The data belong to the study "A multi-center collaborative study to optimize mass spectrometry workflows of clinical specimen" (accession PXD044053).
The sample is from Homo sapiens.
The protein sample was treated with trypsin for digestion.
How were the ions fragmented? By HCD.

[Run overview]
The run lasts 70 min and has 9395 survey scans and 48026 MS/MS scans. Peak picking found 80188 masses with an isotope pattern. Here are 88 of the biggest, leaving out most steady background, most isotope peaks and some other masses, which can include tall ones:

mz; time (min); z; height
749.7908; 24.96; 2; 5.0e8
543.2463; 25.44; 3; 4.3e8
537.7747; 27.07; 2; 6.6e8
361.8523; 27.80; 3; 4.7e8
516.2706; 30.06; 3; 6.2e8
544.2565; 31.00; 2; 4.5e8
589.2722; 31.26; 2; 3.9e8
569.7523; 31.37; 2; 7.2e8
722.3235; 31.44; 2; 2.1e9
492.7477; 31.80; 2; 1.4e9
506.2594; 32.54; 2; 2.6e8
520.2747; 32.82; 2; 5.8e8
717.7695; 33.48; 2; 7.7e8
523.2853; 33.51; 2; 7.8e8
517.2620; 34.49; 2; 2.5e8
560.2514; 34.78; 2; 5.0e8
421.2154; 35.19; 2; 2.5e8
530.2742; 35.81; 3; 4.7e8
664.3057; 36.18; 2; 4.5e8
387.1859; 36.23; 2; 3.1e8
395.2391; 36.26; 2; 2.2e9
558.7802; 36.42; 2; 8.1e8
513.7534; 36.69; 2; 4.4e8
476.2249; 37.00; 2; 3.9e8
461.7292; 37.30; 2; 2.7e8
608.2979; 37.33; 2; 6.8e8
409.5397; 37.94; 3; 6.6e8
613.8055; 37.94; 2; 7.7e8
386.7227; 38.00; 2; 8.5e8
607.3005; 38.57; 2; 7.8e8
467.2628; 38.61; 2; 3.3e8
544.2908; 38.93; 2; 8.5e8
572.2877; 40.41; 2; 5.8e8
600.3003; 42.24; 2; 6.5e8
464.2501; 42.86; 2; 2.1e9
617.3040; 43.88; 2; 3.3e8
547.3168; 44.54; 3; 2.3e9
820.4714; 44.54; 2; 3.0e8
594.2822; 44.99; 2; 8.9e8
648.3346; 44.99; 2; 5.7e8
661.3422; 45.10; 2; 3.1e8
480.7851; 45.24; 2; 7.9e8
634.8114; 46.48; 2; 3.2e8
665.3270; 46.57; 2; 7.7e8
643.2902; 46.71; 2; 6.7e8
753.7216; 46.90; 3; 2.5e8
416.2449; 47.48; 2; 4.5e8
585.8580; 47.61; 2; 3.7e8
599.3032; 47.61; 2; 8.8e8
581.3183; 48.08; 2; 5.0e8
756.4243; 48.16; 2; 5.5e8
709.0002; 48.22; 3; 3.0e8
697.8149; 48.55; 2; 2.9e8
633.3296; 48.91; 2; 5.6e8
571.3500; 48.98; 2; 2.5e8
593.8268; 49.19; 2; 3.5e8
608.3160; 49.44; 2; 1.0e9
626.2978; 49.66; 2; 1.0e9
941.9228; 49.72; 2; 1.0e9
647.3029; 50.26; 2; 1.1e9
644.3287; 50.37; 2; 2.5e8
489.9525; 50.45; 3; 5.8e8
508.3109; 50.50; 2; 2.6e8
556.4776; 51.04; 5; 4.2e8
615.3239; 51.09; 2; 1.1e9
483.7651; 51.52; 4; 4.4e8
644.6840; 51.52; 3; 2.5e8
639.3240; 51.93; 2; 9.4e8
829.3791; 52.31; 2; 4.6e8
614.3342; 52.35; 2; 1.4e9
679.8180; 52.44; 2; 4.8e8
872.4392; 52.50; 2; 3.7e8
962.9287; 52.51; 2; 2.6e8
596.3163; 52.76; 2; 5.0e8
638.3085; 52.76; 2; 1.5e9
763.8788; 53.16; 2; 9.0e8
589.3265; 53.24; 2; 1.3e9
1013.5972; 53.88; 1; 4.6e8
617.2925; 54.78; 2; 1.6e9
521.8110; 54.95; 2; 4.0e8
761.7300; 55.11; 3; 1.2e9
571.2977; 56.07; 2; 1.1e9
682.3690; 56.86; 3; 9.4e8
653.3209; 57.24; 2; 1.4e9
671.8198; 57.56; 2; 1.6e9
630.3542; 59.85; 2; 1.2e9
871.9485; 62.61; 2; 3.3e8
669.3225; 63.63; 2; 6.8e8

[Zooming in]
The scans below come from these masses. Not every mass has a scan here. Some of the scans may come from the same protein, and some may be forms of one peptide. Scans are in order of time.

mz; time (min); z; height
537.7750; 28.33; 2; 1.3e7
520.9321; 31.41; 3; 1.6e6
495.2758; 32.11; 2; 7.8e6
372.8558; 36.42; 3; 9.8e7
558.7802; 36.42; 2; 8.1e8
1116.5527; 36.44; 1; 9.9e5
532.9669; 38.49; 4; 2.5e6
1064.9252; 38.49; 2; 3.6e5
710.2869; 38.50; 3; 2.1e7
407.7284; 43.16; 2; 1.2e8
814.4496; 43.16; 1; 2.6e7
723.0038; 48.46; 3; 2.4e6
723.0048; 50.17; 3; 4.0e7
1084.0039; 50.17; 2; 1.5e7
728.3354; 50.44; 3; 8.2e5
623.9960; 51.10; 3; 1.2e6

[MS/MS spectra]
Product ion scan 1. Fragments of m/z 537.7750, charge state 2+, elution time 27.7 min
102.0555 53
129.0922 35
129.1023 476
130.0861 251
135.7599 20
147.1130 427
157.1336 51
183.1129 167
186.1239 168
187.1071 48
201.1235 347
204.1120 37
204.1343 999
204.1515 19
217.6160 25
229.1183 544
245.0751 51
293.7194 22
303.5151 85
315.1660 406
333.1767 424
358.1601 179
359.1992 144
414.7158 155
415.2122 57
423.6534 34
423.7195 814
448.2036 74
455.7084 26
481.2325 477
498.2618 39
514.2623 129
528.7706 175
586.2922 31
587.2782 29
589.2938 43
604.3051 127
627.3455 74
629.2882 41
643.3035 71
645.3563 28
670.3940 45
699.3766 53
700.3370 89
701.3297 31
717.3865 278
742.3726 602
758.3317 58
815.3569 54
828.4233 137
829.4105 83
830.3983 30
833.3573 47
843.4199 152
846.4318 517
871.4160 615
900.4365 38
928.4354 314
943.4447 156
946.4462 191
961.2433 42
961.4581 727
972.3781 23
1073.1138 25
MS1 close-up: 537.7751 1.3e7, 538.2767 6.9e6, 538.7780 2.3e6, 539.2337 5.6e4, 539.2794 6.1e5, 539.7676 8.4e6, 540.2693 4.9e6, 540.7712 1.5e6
Assigned peaks:
- y1 +K, 147.1130
- y2 +G, 204.1343
- y3 +E, 333.1767
- y4 +D, 448.2036
- y5 +R, 604.3051
- y6 +L, 717.3865
- y6^2, 359.1992
- y7 +E, 846.4318
- y7^2, 423.7195
- y8 +D, 961.4581
- y8^2, 481.2325
- b2 +LD, 229.1183
- b3 +E, 358.1601
- b5 +LR, 627.3455
- b6 +D, 742.3726
- b7 +E, 871.4160
- b8 +G, 928.4354
- y1-H2O, 129.1023
- y1-NH3, 130.0861
- y2-H2O, 186.1239
- y2-NH3, 187.1071
- y3-H2O, 315.1660
- y5-H2O, 586.2922
- y5-NH3, 587.2782
- y6-H2O, 699.3766
- y7-H2O, 828.4233
- y7-NH3, 829.4105
- y7-H2O^2, 414.7158
- y8-H2O, 943.4447
- a2, 201.1235
- a7, 843.4199
- a8, 900.4365
- parent-H2O^2, 528.7706
- DE internal, 245.0751
- DELR internal, 514.2623
- Imm-E, 102.0555
Proposed peptides: {"LDELRDEGK": 0.99}
Source protein: Albumin (ALB, P02768)

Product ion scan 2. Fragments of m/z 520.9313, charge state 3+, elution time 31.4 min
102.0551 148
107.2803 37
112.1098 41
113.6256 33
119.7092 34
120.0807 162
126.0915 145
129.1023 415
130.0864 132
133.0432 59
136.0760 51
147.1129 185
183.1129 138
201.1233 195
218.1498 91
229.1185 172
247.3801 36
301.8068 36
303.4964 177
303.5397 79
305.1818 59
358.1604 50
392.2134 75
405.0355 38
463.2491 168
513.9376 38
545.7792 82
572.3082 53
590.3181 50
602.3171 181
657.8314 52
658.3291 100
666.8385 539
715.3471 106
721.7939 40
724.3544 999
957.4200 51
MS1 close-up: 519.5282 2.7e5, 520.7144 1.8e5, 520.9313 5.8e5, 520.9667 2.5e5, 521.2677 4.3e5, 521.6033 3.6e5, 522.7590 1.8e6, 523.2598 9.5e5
Relative to scan 1, the neutral mass is about 486.24 Da heavier. Shared peaks include scan 1's b2, b3 and y1. Shifted by that mass, divided by the ion's charge: that scan's y6^2 to 602.3171 (y11^2 here), y7^2 to 666.8385 (y12^2 here), y8^2 to 724.3544 (y13^2 here).
Assigned peaks:
- y1 +K, 147.1129
- y2 +A, 218.1498
- y3 +S, 305.1818
- y4 +S, 392.2134
- y5 +A, 463.2491
- y10^2, 545.7792
- y11^2 +L, 602.3171
- y12^2 +E, 666.8385
- y13^2 +D, 724.3544
- b2 +LD, 229.1185
- b3 +E, 358.1604
- y1-H2O, 129.1023
- y1-NH3, 130.0864
- y12-H2O^2, 657.8314
- y12-NH3^2, 658.3291
- y13-H2O^2, 715.3471
- a2, 201.1233
- Imm-E, 102.0551
- Imm-K(ac)-NH3, 126.0915
Proposed peptides: {"LDELRDEGK[Acetyl]ASSAK": 0.80, "something else": 0.20}
Source protein: Albumin (ALB, P02768), if the peptide is right

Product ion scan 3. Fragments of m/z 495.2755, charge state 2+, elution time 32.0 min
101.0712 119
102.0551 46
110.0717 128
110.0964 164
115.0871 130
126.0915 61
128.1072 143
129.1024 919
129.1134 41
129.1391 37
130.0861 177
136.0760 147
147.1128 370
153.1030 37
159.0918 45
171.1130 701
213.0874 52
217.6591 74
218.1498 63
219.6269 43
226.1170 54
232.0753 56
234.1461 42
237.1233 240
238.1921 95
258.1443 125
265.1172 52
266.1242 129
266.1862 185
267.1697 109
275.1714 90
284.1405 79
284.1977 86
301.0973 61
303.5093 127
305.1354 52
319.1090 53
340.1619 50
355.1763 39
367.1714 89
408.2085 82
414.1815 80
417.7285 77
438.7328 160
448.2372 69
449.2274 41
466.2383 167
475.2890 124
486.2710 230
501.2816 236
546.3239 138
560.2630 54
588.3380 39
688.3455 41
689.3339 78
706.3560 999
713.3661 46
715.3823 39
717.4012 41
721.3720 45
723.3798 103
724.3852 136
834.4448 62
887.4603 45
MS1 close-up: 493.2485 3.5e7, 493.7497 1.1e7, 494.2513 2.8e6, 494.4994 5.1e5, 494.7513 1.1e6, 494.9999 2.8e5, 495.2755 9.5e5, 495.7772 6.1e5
Assigned peaks:
- y1 +K, 147.1128
- y2 +Q, 275.1714
- y4 +SL, 475.2890
- y5 +A, 546.3239
- y6 +C[Carbamidomethyl], 706.3560
- y7 +K, 834.4448
- y7^2, 417.7285
- b2 +[Acetyl]-LK, 284.1977
- b6, 715.3823
- y1-H2O, 129.1024
- y1-NH3, 130.0861
- y2-NH3, 258.1443
- y6-H2O, 688.3455
- y6-NH3, 689.3339
- b2-H2O, 266.1862
- b2-NH3, 267.1697
- a1, 128.1072
- parent-H2O^2, 486.2710
- C[Carbamidomethyl]AS-H2O internal, 301.0973
- C[Carbamidomethyl]AS internal, 319.1090
- Imm-Q, 101.0712
Proposed peptides: {"[Acetyl]-LKC[Carbamidomethyl]ASLQK": 0.85, "something else": 0.15}
Source protein: Albumin (ALB, P02768)

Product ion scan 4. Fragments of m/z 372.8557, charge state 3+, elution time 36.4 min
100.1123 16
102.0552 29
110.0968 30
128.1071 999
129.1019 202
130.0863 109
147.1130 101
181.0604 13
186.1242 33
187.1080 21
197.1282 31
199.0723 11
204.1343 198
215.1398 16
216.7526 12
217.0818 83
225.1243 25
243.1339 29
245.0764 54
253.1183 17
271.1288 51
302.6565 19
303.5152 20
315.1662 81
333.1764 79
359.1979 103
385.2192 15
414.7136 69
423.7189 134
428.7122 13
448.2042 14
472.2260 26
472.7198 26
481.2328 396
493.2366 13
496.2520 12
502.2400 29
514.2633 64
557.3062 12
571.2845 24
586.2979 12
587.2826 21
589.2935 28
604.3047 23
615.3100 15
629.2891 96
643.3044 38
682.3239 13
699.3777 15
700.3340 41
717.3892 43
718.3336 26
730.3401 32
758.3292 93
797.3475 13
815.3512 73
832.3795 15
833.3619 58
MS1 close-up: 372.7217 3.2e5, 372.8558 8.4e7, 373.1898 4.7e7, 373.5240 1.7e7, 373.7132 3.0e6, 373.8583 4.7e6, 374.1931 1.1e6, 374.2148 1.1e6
Compared with scan 1, the neutral mass is about 42.01 Da heavier. Recurring here: that scan's y2, y3, y4, y5, y6, y6^2, y7^2 and y8^2. Moved by the same mass: that scan's b2 to 271.1288.
Assigned peaks:
- y1 +K, 147.1130
- y2 +G, 204.1343
- y3 +E, 333.1764
- y4 +D, 448.2042
- y5 +R, 604.3047
- y5^2, 302.6565
- y6 +L, 717.3892
- y6^2, 359.1979
- y7^2 +E, 423.7189
- y8^2 +D, 481.2328
- b2 +[Acetyl]-LD, 271.1288
- y1-H2O, 129.1019
- y1-NH3, 130.0863
- y2-H2O, 186.1242
- y2-NH3, 187.1080
- y3-H2O, 315.1662
- y5-H2O, 586.2979
- y5-NH3, 587.2826
- y6-H2O, 699.3777
- y7-H2O^2, 414.7136
- y8-H2O^2, 472.2260
- y8-NH3^2, 472.7198
- b2-H2O, 253.1183
- a1, 128.1071
- a2, 243.1339
- DE-CO internal, 217.0818
- DE internal, 245.0764
- LRD internal, 385.2192
- DELR internal, 514.2633
- Imm-E, 102.0552
Proposed peptides: {"[Acetyl]-LDELRDEGK": 0.85, "something else": 0.15}
Source protein: Albumin (ALB, P02768)

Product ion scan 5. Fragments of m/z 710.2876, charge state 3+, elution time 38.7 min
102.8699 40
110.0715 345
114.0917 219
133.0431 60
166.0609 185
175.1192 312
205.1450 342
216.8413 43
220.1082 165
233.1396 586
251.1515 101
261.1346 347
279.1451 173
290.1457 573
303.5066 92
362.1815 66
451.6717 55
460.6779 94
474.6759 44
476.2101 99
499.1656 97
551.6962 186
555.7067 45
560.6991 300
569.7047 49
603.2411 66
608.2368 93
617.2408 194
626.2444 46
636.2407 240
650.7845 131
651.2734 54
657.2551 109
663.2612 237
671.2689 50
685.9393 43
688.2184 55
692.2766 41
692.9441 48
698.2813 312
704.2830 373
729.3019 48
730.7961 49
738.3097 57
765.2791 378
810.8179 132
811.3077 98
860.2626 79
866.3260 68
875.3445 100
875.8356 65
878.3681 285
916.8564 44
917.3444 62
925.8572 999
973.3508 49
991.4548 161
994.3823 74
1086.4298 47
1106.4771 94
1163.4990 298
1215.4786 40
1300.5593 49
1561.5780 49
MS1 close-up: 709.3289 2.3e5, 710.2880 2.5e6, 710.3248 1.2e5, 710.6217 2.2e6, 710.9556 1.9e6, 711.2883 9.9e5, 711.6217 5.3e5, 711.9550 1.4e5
Assigned peaks:
- y1 +R, 175.1192
- y2 +D, 290.1457
- y4 +AD, 476.2101
- y5 +C[Carbamidomethyl], 636.2407
- y6 +E, 765.2791
- y7 +L, 878.3681
- y8 +L, 991.4548
- y9 +D, 1106.4771
- y10 +G, 1163.4990
- y11 +H, 1300.5593
- y11^2, 650.7845
- y12^2 +C[Carbamidomethyl], 730.7961
- y13^2 +C[Carbamidomethyl], 810.8179
- y15^2 +TE, 925.8572
- y16^2 +H, 994.3823
- y16^3, 663.2612
- b2 +[Acetyl]-VH, 279.1451
- b9^2, 569.7047
- b10^2 +L, 626.2444
- y14-H2O^2, 866.3260
- y15-H2O^2, 916.8564
- y15-NH3^2, 917.3444
- b2-H2O, 261.1346
- b3-H2O, 362.1815
- b7-H2O^2, 474.6759
- b9-H2O^2, 560.6991
- b10-H2O^2, 617.2408
- b12-H2O^2, 738.3097
- a1, 114.0917
- a2, 251.1515
- parent-H2O^3, 704.2830
- Imm-H, 110.0715
- Imm-C(cam), 133.0431
Proposed peptides: {"[Acetyl]-VHTEC[Carbamidomethyl]C[Carbamidomethyl]HGDLLEC[Carbamidomethyl]ADDR": 0.85, "something else": 0.15}
Source protein: Albumin (ALB, P02768)

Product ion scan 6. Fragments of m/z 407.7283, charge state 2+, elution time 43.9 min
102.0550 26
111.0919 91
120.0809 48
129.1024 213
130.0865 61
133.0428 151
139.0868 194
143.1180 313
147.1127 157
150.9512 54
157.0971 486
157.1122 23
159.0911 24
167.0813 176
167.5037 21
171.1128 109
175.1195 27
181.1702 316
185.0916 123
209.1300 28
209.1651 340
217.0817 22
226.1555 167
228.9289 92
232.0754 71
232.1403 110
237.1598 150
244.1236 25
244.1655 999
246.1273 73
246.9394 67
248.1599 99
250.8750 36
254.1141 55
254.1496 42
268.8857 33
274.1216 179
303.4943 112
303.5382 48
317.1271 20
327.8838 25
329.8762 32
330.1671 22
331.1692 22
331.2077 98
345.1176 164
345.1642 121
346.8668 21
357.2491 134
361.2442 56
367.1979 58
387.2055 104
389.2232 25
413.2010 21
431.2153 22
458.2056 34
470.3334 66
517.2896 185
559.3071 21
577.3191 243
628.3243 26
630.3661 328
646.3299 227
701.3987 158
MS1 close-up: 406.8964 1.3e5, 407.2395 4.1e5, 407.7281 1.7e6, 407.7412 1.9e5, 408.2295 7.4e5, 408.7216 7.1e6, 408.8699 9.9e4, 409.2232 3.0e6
Assigned peaks:
- y1 +K, 147.1127
- y2 +P, 244.1655
- y3 +L, 357.2491
- y4 +L, 470.3334
- y5 +C[Carbamidomethyl], 630.3661
- y6 +A, 701.3987
- b2 +[Acetyl]-AA, 185.0916
- b4 +C[Carbamidomethyl]L, 458.2056
- y1-H2O, 129.1024
- y1-NH3, 130.0865
- y2-H2O, 226.1555
- b2-H2O, 167.0813
- a2, 157.0971
- a3, 317.1271
- C[Carbamidomethyl]LL internal, 387.2055
- Imm-C(cam), 133.0428
Proposed peptides: {"[Acetyl]-AAC[Carbamidomethyl]LLPK": 0.90}
Source protein: Albumin (ALB, P02768)

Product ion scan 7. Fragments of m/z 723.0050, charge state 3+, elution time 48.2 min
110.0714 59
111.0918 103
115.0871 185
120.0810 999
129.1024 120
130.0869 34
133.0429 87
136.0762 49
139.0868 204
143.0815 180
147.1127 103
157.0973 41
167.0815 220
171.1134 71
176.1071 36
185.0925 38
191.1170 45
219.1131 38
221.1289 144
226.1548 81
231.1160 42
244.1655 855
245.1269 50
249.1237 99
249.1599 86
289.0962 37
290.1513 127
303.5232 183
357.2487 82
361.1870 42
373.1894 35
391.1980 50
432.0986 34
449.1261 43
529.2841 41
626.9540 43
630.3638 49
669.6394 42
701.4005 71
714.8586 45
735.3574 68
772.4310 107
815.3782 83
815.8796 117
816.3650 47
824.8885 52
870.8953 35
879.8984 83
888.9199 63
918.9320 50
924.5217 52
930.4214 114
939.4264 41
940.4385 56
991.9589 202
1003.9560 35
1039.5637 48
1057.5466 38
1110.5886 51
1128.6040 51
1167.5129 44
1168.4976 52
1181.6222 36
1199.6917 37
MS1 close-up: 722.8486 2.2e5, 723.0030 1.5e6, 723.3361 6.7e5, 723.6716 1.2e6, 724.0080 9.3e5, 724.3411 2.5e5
Against scan 6, this peptide measures about 1352.55 Da heavier. The peaks in common include scan 6's y1, y2, y3, y5 and y6.
Assigned peaks:
- y1 +K, 147.1127
- y2 +P, 244.1655
- y3 +L, 357.2487
- y5 +C[Carbamidomethyl]L, 630.3638
- y6 +A, 701.4005
- y7 +A, 772.4310
- y9^2 +DK[Acetyl], 529.2841
- y10 +A, 1128.6040
- y16^2, 939.4264
- b2 +AA, 143.0815
- b3 +F, 290.1513
- b4 +T, 391.1980
- y1-H2O, 129.1024
- y1-NH3, 130.0869
- y2-H2O, 226.1548
- y9-H2O, 1039.5637
- y10-H2O, 1110.5886
- y11-H2O, 1181.6222
- y13-H2O^2, 735.3574
- y14-H2O^2, 815.3782
- y14-NH3^2, 815.8796
- y15-H2O^2, 879.8984
- y16-H2O^2, 930.4214
- y17-H2O^2, 1003.9560
- b4-H2O, 373.1894
- a2, 115.0871
- AF-CO internal, 191.1170
- AF internal, 219.1131
- FT-CO internal, 221.1289
- FT internal, 249.1237
- C[Carbamidomethyl]Q internal, 289.0962
- C[Carbamidomethyl]C[Carbamidomethyl]Q internal, 449.1261
- Imm-F, 120.0810
- Imm-C(cam), 133.0429
Proposed peptides: {"AAFTEC[Carbamidomethyl]C[Carbamidomethyl]QAADK[Acetyl]AAC[Carbamidomethyl]LLPK": 0.50, "something else": 0.50}
Source protein: Albumin (ALB, P02768), if the peptide is right

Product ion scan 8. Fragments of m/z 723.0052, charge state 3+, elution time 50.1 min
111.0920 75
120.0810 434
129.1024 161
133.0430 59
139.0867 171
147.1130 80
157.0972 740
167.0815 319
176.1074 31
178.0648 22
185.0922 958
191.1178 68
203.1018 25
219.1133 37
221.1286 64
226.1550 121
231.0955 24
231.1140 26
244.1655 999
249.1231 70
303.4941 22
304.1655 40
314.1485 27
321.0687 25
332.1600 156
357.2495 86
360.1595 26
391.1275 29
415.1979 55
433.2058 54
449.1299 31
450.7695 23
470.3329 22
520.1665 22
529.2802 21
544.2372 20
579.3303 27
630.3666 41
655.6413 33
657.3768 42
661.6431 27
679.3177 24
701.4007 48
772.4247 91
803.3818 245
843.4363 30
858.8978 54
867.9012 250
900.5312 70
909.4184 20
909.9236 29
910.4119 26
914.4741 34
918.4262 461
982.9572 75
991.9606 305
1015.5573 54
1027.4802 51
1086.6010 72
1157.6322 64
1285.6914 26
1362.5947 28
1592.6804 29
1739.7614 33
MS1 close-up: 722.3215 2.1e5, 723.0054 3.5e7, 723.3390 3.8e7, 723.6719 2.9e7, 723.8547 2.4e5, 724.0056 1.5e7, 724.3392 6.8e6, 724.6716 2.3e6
Against scan 6, the neutral mass is about 1352.55 Da heavier. The peaks in common include that scan's b2, y1, y2, y3, y4, y5 and y6.
Assigned peaks:
- y1 +K, 147.1130
- y2 +P, 244.1655
- y3 +L, 357.2495
- y4 +L, 470.3329
- y5 +C[Carbamidomethyl], 630.3666
- y6 +A, 701.4007
- y8 +KA, 900.5312
- y8^2, 450.7695
- y9 +D, 1015.5573
- y10 +A, 1086.6010
- y11 +A, 1157.6322
- y12 +Q, 1285.6914
- y14^2 +C[Carbamidomethyl]C[Carbamidomethyl], 803.3818
- y15^2 +E, 867.9012
- y16^2 +T, 918.4262
- y17^2 +F, 991.9606
- y17^3, 661.6431
- y18^2 +A, 1027.4802
- b2 +[Acetyl]-AA, 185.0922
- b3 +F, 332.1600
- b4 +T, 433.2058
- y1-H2O, 129.1024
- y2-H2O, 226.1550
- y15-H2O^2, 858.8978
- y16-H2O^2, 909.4184
- y17-H2O^2, 982.9572
- b2-H2O, 167.0815
- b3-H2O, 314.1485
- b4-H2O, 415.1979
- b5-H2O, 544.2372
- a2, 157.0972
- a3, 304.1655
- AF-CO internal, 191.1178
- TE-CO internal, 203.1018
- AF internal, 219.1133
- FT-CO internal, 221.1286
- TE internal, 231.0955
- FT-H2O internal, 231.1140
- FT internal, 249.1231
- C[Carbamidomethyl]C[Carbamidomethyl] internal, 321.0687
- TEC[Carbamidomethyl] internal, 391.1275
- C[Carbamidomethyl]C[Carbamidomethyl]Q internal, 449.1299
- C[Carbamidomethyl]C[Carbamidomethyl]QA internal, 520.1665
- Imm-F, 120.0810
- Imm-C(cam), 133.0430
- y16-H2O^2 M+1, 909.9236
Proposed peptides: {"[Acetyl]-AAFTEC[Carbamidomethyl]C[Carbamidomethyl]QAADKAAC[Carbamidomethyl]LLPK": 0.85, "something else": 0.15}
Source protein: Albumin (ALB, P02768)

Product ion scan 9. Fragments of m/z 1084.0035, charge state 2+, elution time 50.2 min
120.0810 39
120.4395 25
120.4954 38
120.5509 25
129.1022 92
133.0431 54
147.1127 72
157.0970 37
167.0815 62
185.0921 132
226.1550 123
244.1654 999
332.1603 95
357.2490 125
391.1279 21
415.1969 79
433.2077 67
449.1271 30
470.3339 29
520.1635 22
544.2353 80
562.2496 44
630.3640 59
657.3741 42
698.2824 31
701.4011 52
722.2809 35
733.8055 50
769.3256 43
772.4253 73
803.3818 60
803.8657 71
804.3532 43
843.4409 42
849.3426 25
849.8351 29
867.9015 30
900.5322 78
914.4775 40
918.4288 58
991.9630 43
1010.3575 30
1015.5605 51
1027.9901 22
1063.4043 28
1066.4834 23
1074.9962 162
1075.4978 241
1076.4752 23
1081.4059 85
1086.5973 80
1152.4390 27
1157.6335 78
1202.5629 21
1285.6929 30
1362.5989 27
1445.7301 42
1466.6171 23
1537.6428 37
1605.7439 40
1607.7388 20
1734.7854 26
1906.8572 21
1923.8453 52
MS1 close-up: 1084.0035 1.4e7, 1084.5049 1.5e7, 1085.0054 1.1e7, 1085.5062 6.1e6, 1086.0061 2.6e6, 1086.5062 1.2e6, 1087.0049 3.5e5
The same neutral mass as scan 8, in a different charge state and at about the same time. The peaks in common include scan 8's y9, y10, y11, y12, y14^2, y15^2, y16^2 and y17^2.
Assigned peaks:
- y1 +K, 147.1127
- y2 +P, 244.1654
- y3 +L, 357.2490
- y4 +L, 470.3339
- y5 +C[Carbamidomethyl], 630.3640
- y6 +A, 701.4011
- y8 +KA, 900.5322
- y9 +D, 1015.5605
- y10 +A, 1086.5973
- y11 +A, 1157.6335
- y12 +Q, 1285.6929
- y13 +C[Carbamidomethyl], 1445.7301
- y14 +C[Carbamidomethyl], 1605.7439
- y14^2, 803.3818
- y15 +E, 1734.7854
- y15^2, 867.9015
- y16^2 +T, 918.4288
- y17^2 +F, 991.9630
- b2 +[Acetyl]-AA, 185.0921
- b3 +F, 332.1603
- b4 +T, 433.2077
- b5 +E, 562.2496
- b6 +C[Carbamidomethyl], 722.2809
- b9 +C[Carbamidomethyl]QA, 1081.4059
- b10 +A, 1152.4390
- b12^2 +DK, 698.2824
- b13^2 +A, 733.8055
- b14 +A, 1537.6428
- b14^2, 769.3256
- b15^2 +C[Carbamidomethyl], 849.3426
- b17 +LL, 1923.8453
- y1-H2O, 129.1022
- y2-H2O, 226.1550
- b2-H2O, 167.0815
- b4-H2O, 415.1969
- b5-H2O, 544.2353
- b9-H2O, 1063.4043
- a2, 157.0970
- parent-H2O^2, 1074.9962
- parent-NH3^2, 1075.4978
- TEC[Carbamidomethyl] internal, 391.1279
- C[Carbamidomethyl]C[Carbamidomethyl]Q internal, 449.1271
- C[Carbamidomethyl]C[Carbamidomethyl]QA internal, 520.1635
- Imm-F, 120.0810
- Imm-C(cam), 133.0431
Proposed peptides: {"[Acetyl]-AAFTEC[Carbamidomethyl]C[Carbamidomethyl]QAADKAAC[Carbamidomethyl]LLPK": 0.60, "something else": 0.40}
Source protein: Albumin (ALB, P02768), if the peptide is right

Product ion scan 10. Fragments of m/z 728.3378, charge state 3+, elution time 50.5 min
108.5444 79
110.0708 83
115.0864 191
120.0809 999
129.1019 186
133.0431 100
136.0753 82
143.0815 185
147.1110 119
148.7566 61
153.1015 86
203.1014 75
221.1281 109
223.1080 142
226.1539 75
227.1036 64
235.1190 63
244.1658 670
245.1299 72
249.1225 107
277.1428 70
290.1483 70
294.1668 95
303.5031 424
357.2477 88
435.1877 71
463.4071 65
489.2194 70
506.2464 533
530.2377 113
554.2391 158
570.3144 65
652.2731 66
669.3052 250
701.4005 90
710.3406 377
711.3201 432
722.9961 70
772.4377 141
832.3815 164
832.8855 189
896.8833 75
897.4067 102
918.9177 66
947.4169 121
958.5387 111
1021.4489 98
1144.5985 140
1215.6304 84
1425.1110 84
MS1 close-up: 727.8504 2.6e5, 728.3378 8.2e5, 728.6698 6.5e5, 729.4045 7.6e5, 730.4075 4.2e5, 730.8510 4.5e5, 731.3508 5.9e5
Against scan 8, this peptide measures about 16.00 Da heavier. Shared peaks include scan 8's y1, y2, y3 and y6.
Assigned peaks:
- y1 +K, 147.1110
- y2 +P, 244.1658
- y3 +L, 357.2477
- y6 +AC[Carbamidomethyl]L, 701.4005
- y7 +A, 772.4377
- y8 +K[Carboxymethyl], 958.5387
- y10 +AD, 1144.5985
- y11 +A, 1215.6304
- y14^2 +C[Carbamidomethyl]C[Carbamidomethyl]Q, 832.3815
- y16^2 +TE, 947.4169
- b2 +AA, 143.0815
- b3 +F, 290.1483
- y1-H2O, 129.1019
- y2-H2O, 226.1539
- a2, 115.0864
- Imm-F, 120.0809
- Imm-C(cam), 133.0431
- y14^2 M+1, 832.8855
Proposed peptides: {"AAFTEC[Carbamidomethyl]C[Carbamidomethyl]QAADK[Carboxymethyl]AAC[Carbamidomethyl]LLPK": 0.75, "something else": 0.25}
Source protein: Albumin (ALB, P02768), if the peptide is right

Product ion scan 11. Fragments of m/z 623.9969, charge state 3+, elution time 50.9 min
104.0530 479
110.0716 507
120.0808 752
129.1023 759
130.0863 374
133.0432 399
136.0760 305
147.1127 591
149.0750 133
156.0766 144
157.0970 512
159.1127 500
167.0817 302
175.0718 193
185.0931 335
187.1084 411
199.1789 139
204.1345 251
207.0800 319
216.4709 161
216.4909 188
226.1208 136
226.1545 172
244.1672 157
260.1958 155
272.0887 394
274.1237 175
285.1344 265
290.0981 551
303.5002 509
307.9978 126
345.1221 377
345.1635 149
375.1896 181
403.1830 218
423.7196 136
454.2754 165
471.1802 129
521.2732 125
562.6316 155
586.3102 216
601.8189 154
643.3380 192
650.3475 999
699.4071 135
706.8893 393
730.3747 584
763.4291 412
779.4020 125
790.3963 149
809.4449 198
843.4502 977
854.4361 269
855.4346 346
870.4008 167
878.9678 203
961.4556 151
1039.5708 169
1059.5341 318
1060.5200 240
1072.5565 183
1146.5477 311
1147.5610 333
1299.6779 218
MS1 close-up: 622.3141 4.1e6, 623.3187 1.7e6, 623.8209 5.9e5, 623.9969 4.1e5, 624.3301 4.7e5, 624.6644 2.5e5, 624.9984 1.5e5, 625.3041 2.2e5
Against scan 4, the neutral mass is about 753.42 Da heavier. The peaks in common include that scan's y1, y2 and y7^2.
Assigned peaks:
- y1 +K, 147.1127
- y2 +G, 204.1345
- y7^2, 423.7196
- y8 +D, 961.4556
- y10^2 +KL, 601.8189
- y11 +P, 1299.6779
- y11^2, 650.3475
- y12^2 +L, 706.8893
- y13^2 +L, 763.4291
- y14^2 +C[Carbamidomethyl], 843.4502
- y14^3, 562.6316
- y15^2 +A, 878.9678
- y15^3, 586.3102
- b2 +[Acetyl]-AA, 185.0931
- b3 +C[Carbamidomethyl], 345.1221
- y1-H2O, 129.1023
- y1-NH3, 130.0863
- y2-NH3, 187.1084
- b2-H2O, 167.0817
- b7-NH3, 779.4020
- a2, 157.0970
- Imm-C(cam), 133.0432
Proposed peptides: {"[Acetyl]-AAC[Carbamidomethyl]LLPKLDELRDEGK": 0.80, "something else": 0.20}
Source protein: Albumin (ALB, P02768), if the peptide is right

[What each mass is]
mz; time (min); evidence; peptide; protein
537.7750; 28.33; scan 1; LDELRDEGK; ALB
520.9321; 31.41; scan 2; LDELRDEGK[Acetyl]ASSAK (uncertain); ALB, if the peptide is right
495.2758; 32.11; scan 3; [Acetyl]-LKC[Carbamidomethyl]ASLQK; ALB
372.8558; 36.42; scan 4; [Acetyl]-LDELRDEGK; ALB
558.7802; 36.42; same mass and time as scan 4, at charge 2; [Acetyl]-LDELRDEGK; ALB
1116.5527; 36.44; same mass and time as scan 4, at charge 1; [Acetyl]-LDELRDEGK; ALB
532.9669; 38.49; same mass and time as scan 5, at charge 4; [Acetyl]-VHTEC[Carbamidomethyl]C[Carbamidomethyl]HGDLLEC[Carbamidomethyl]ADDR; ALB
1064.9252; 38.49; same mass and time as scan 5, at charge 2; [Acetyl]-VHTEC[Carbamidomethyl]C[Carbamidomethyl]HGDLLEC[Carbamidomethyl]ADDR; ALB
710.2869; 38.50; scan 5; [Acetyl]-VHTEC[Carbamidomethyl]C[Carbamidomethyl]HGDLLEC[Carbamidomethyl]ADDR; ALB
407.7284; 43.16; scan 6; [Acetyl]-AAC[Carbamidomethyl]LLPK; ALB
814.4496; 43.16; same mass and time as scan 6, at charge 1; [Acetyl]-AAC[Carbamidomethyl]LLPK; ALB
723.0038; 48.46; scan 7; AAFTEC[Carbamidomethyl]C[Carbamidomethyl]QAADK[Acetyl]AAC[Carbamidomethyl]LLPK (uncertain); ALB, if the peptide is right
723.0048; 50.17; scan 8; [Acetyl]-AAFTEC[Carbamidomethyl]C[Carbamidomethyl]QAADKAAC[Carbamidomethyl]LLPK; ALB
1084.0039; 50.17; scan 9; [Acetyl]-AAFTEC[Carbamidomethyl]C[Carbamidomethyl]QAADKAAC[Carbamidomethyl]LLPK (uncertain); ALB, if the peptide is right
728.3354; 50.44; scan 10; AAFTEC[Carbamidomethyl]C[Carbamidomethyl]QAADK[Carboxymethyl]AAC[Carbamidomethyl]LLPK (uncertain); ALB, if the peptide is right
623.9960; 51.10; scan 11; [Acetyl]-AAC[Carbamidomethyl]LLPKLDELRDEGK (uncertain); ALB, if the peptide is right

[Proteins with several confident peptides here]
- Scans 1, 3, 4, 5, 6 and 8: 5 peptides of Albumin (ALB, P02768). These scans cover residues 187-214, 222-229 and 265-281 of its 609 residues. Scans 2, 7, 9, 10 and 11 may belong here too.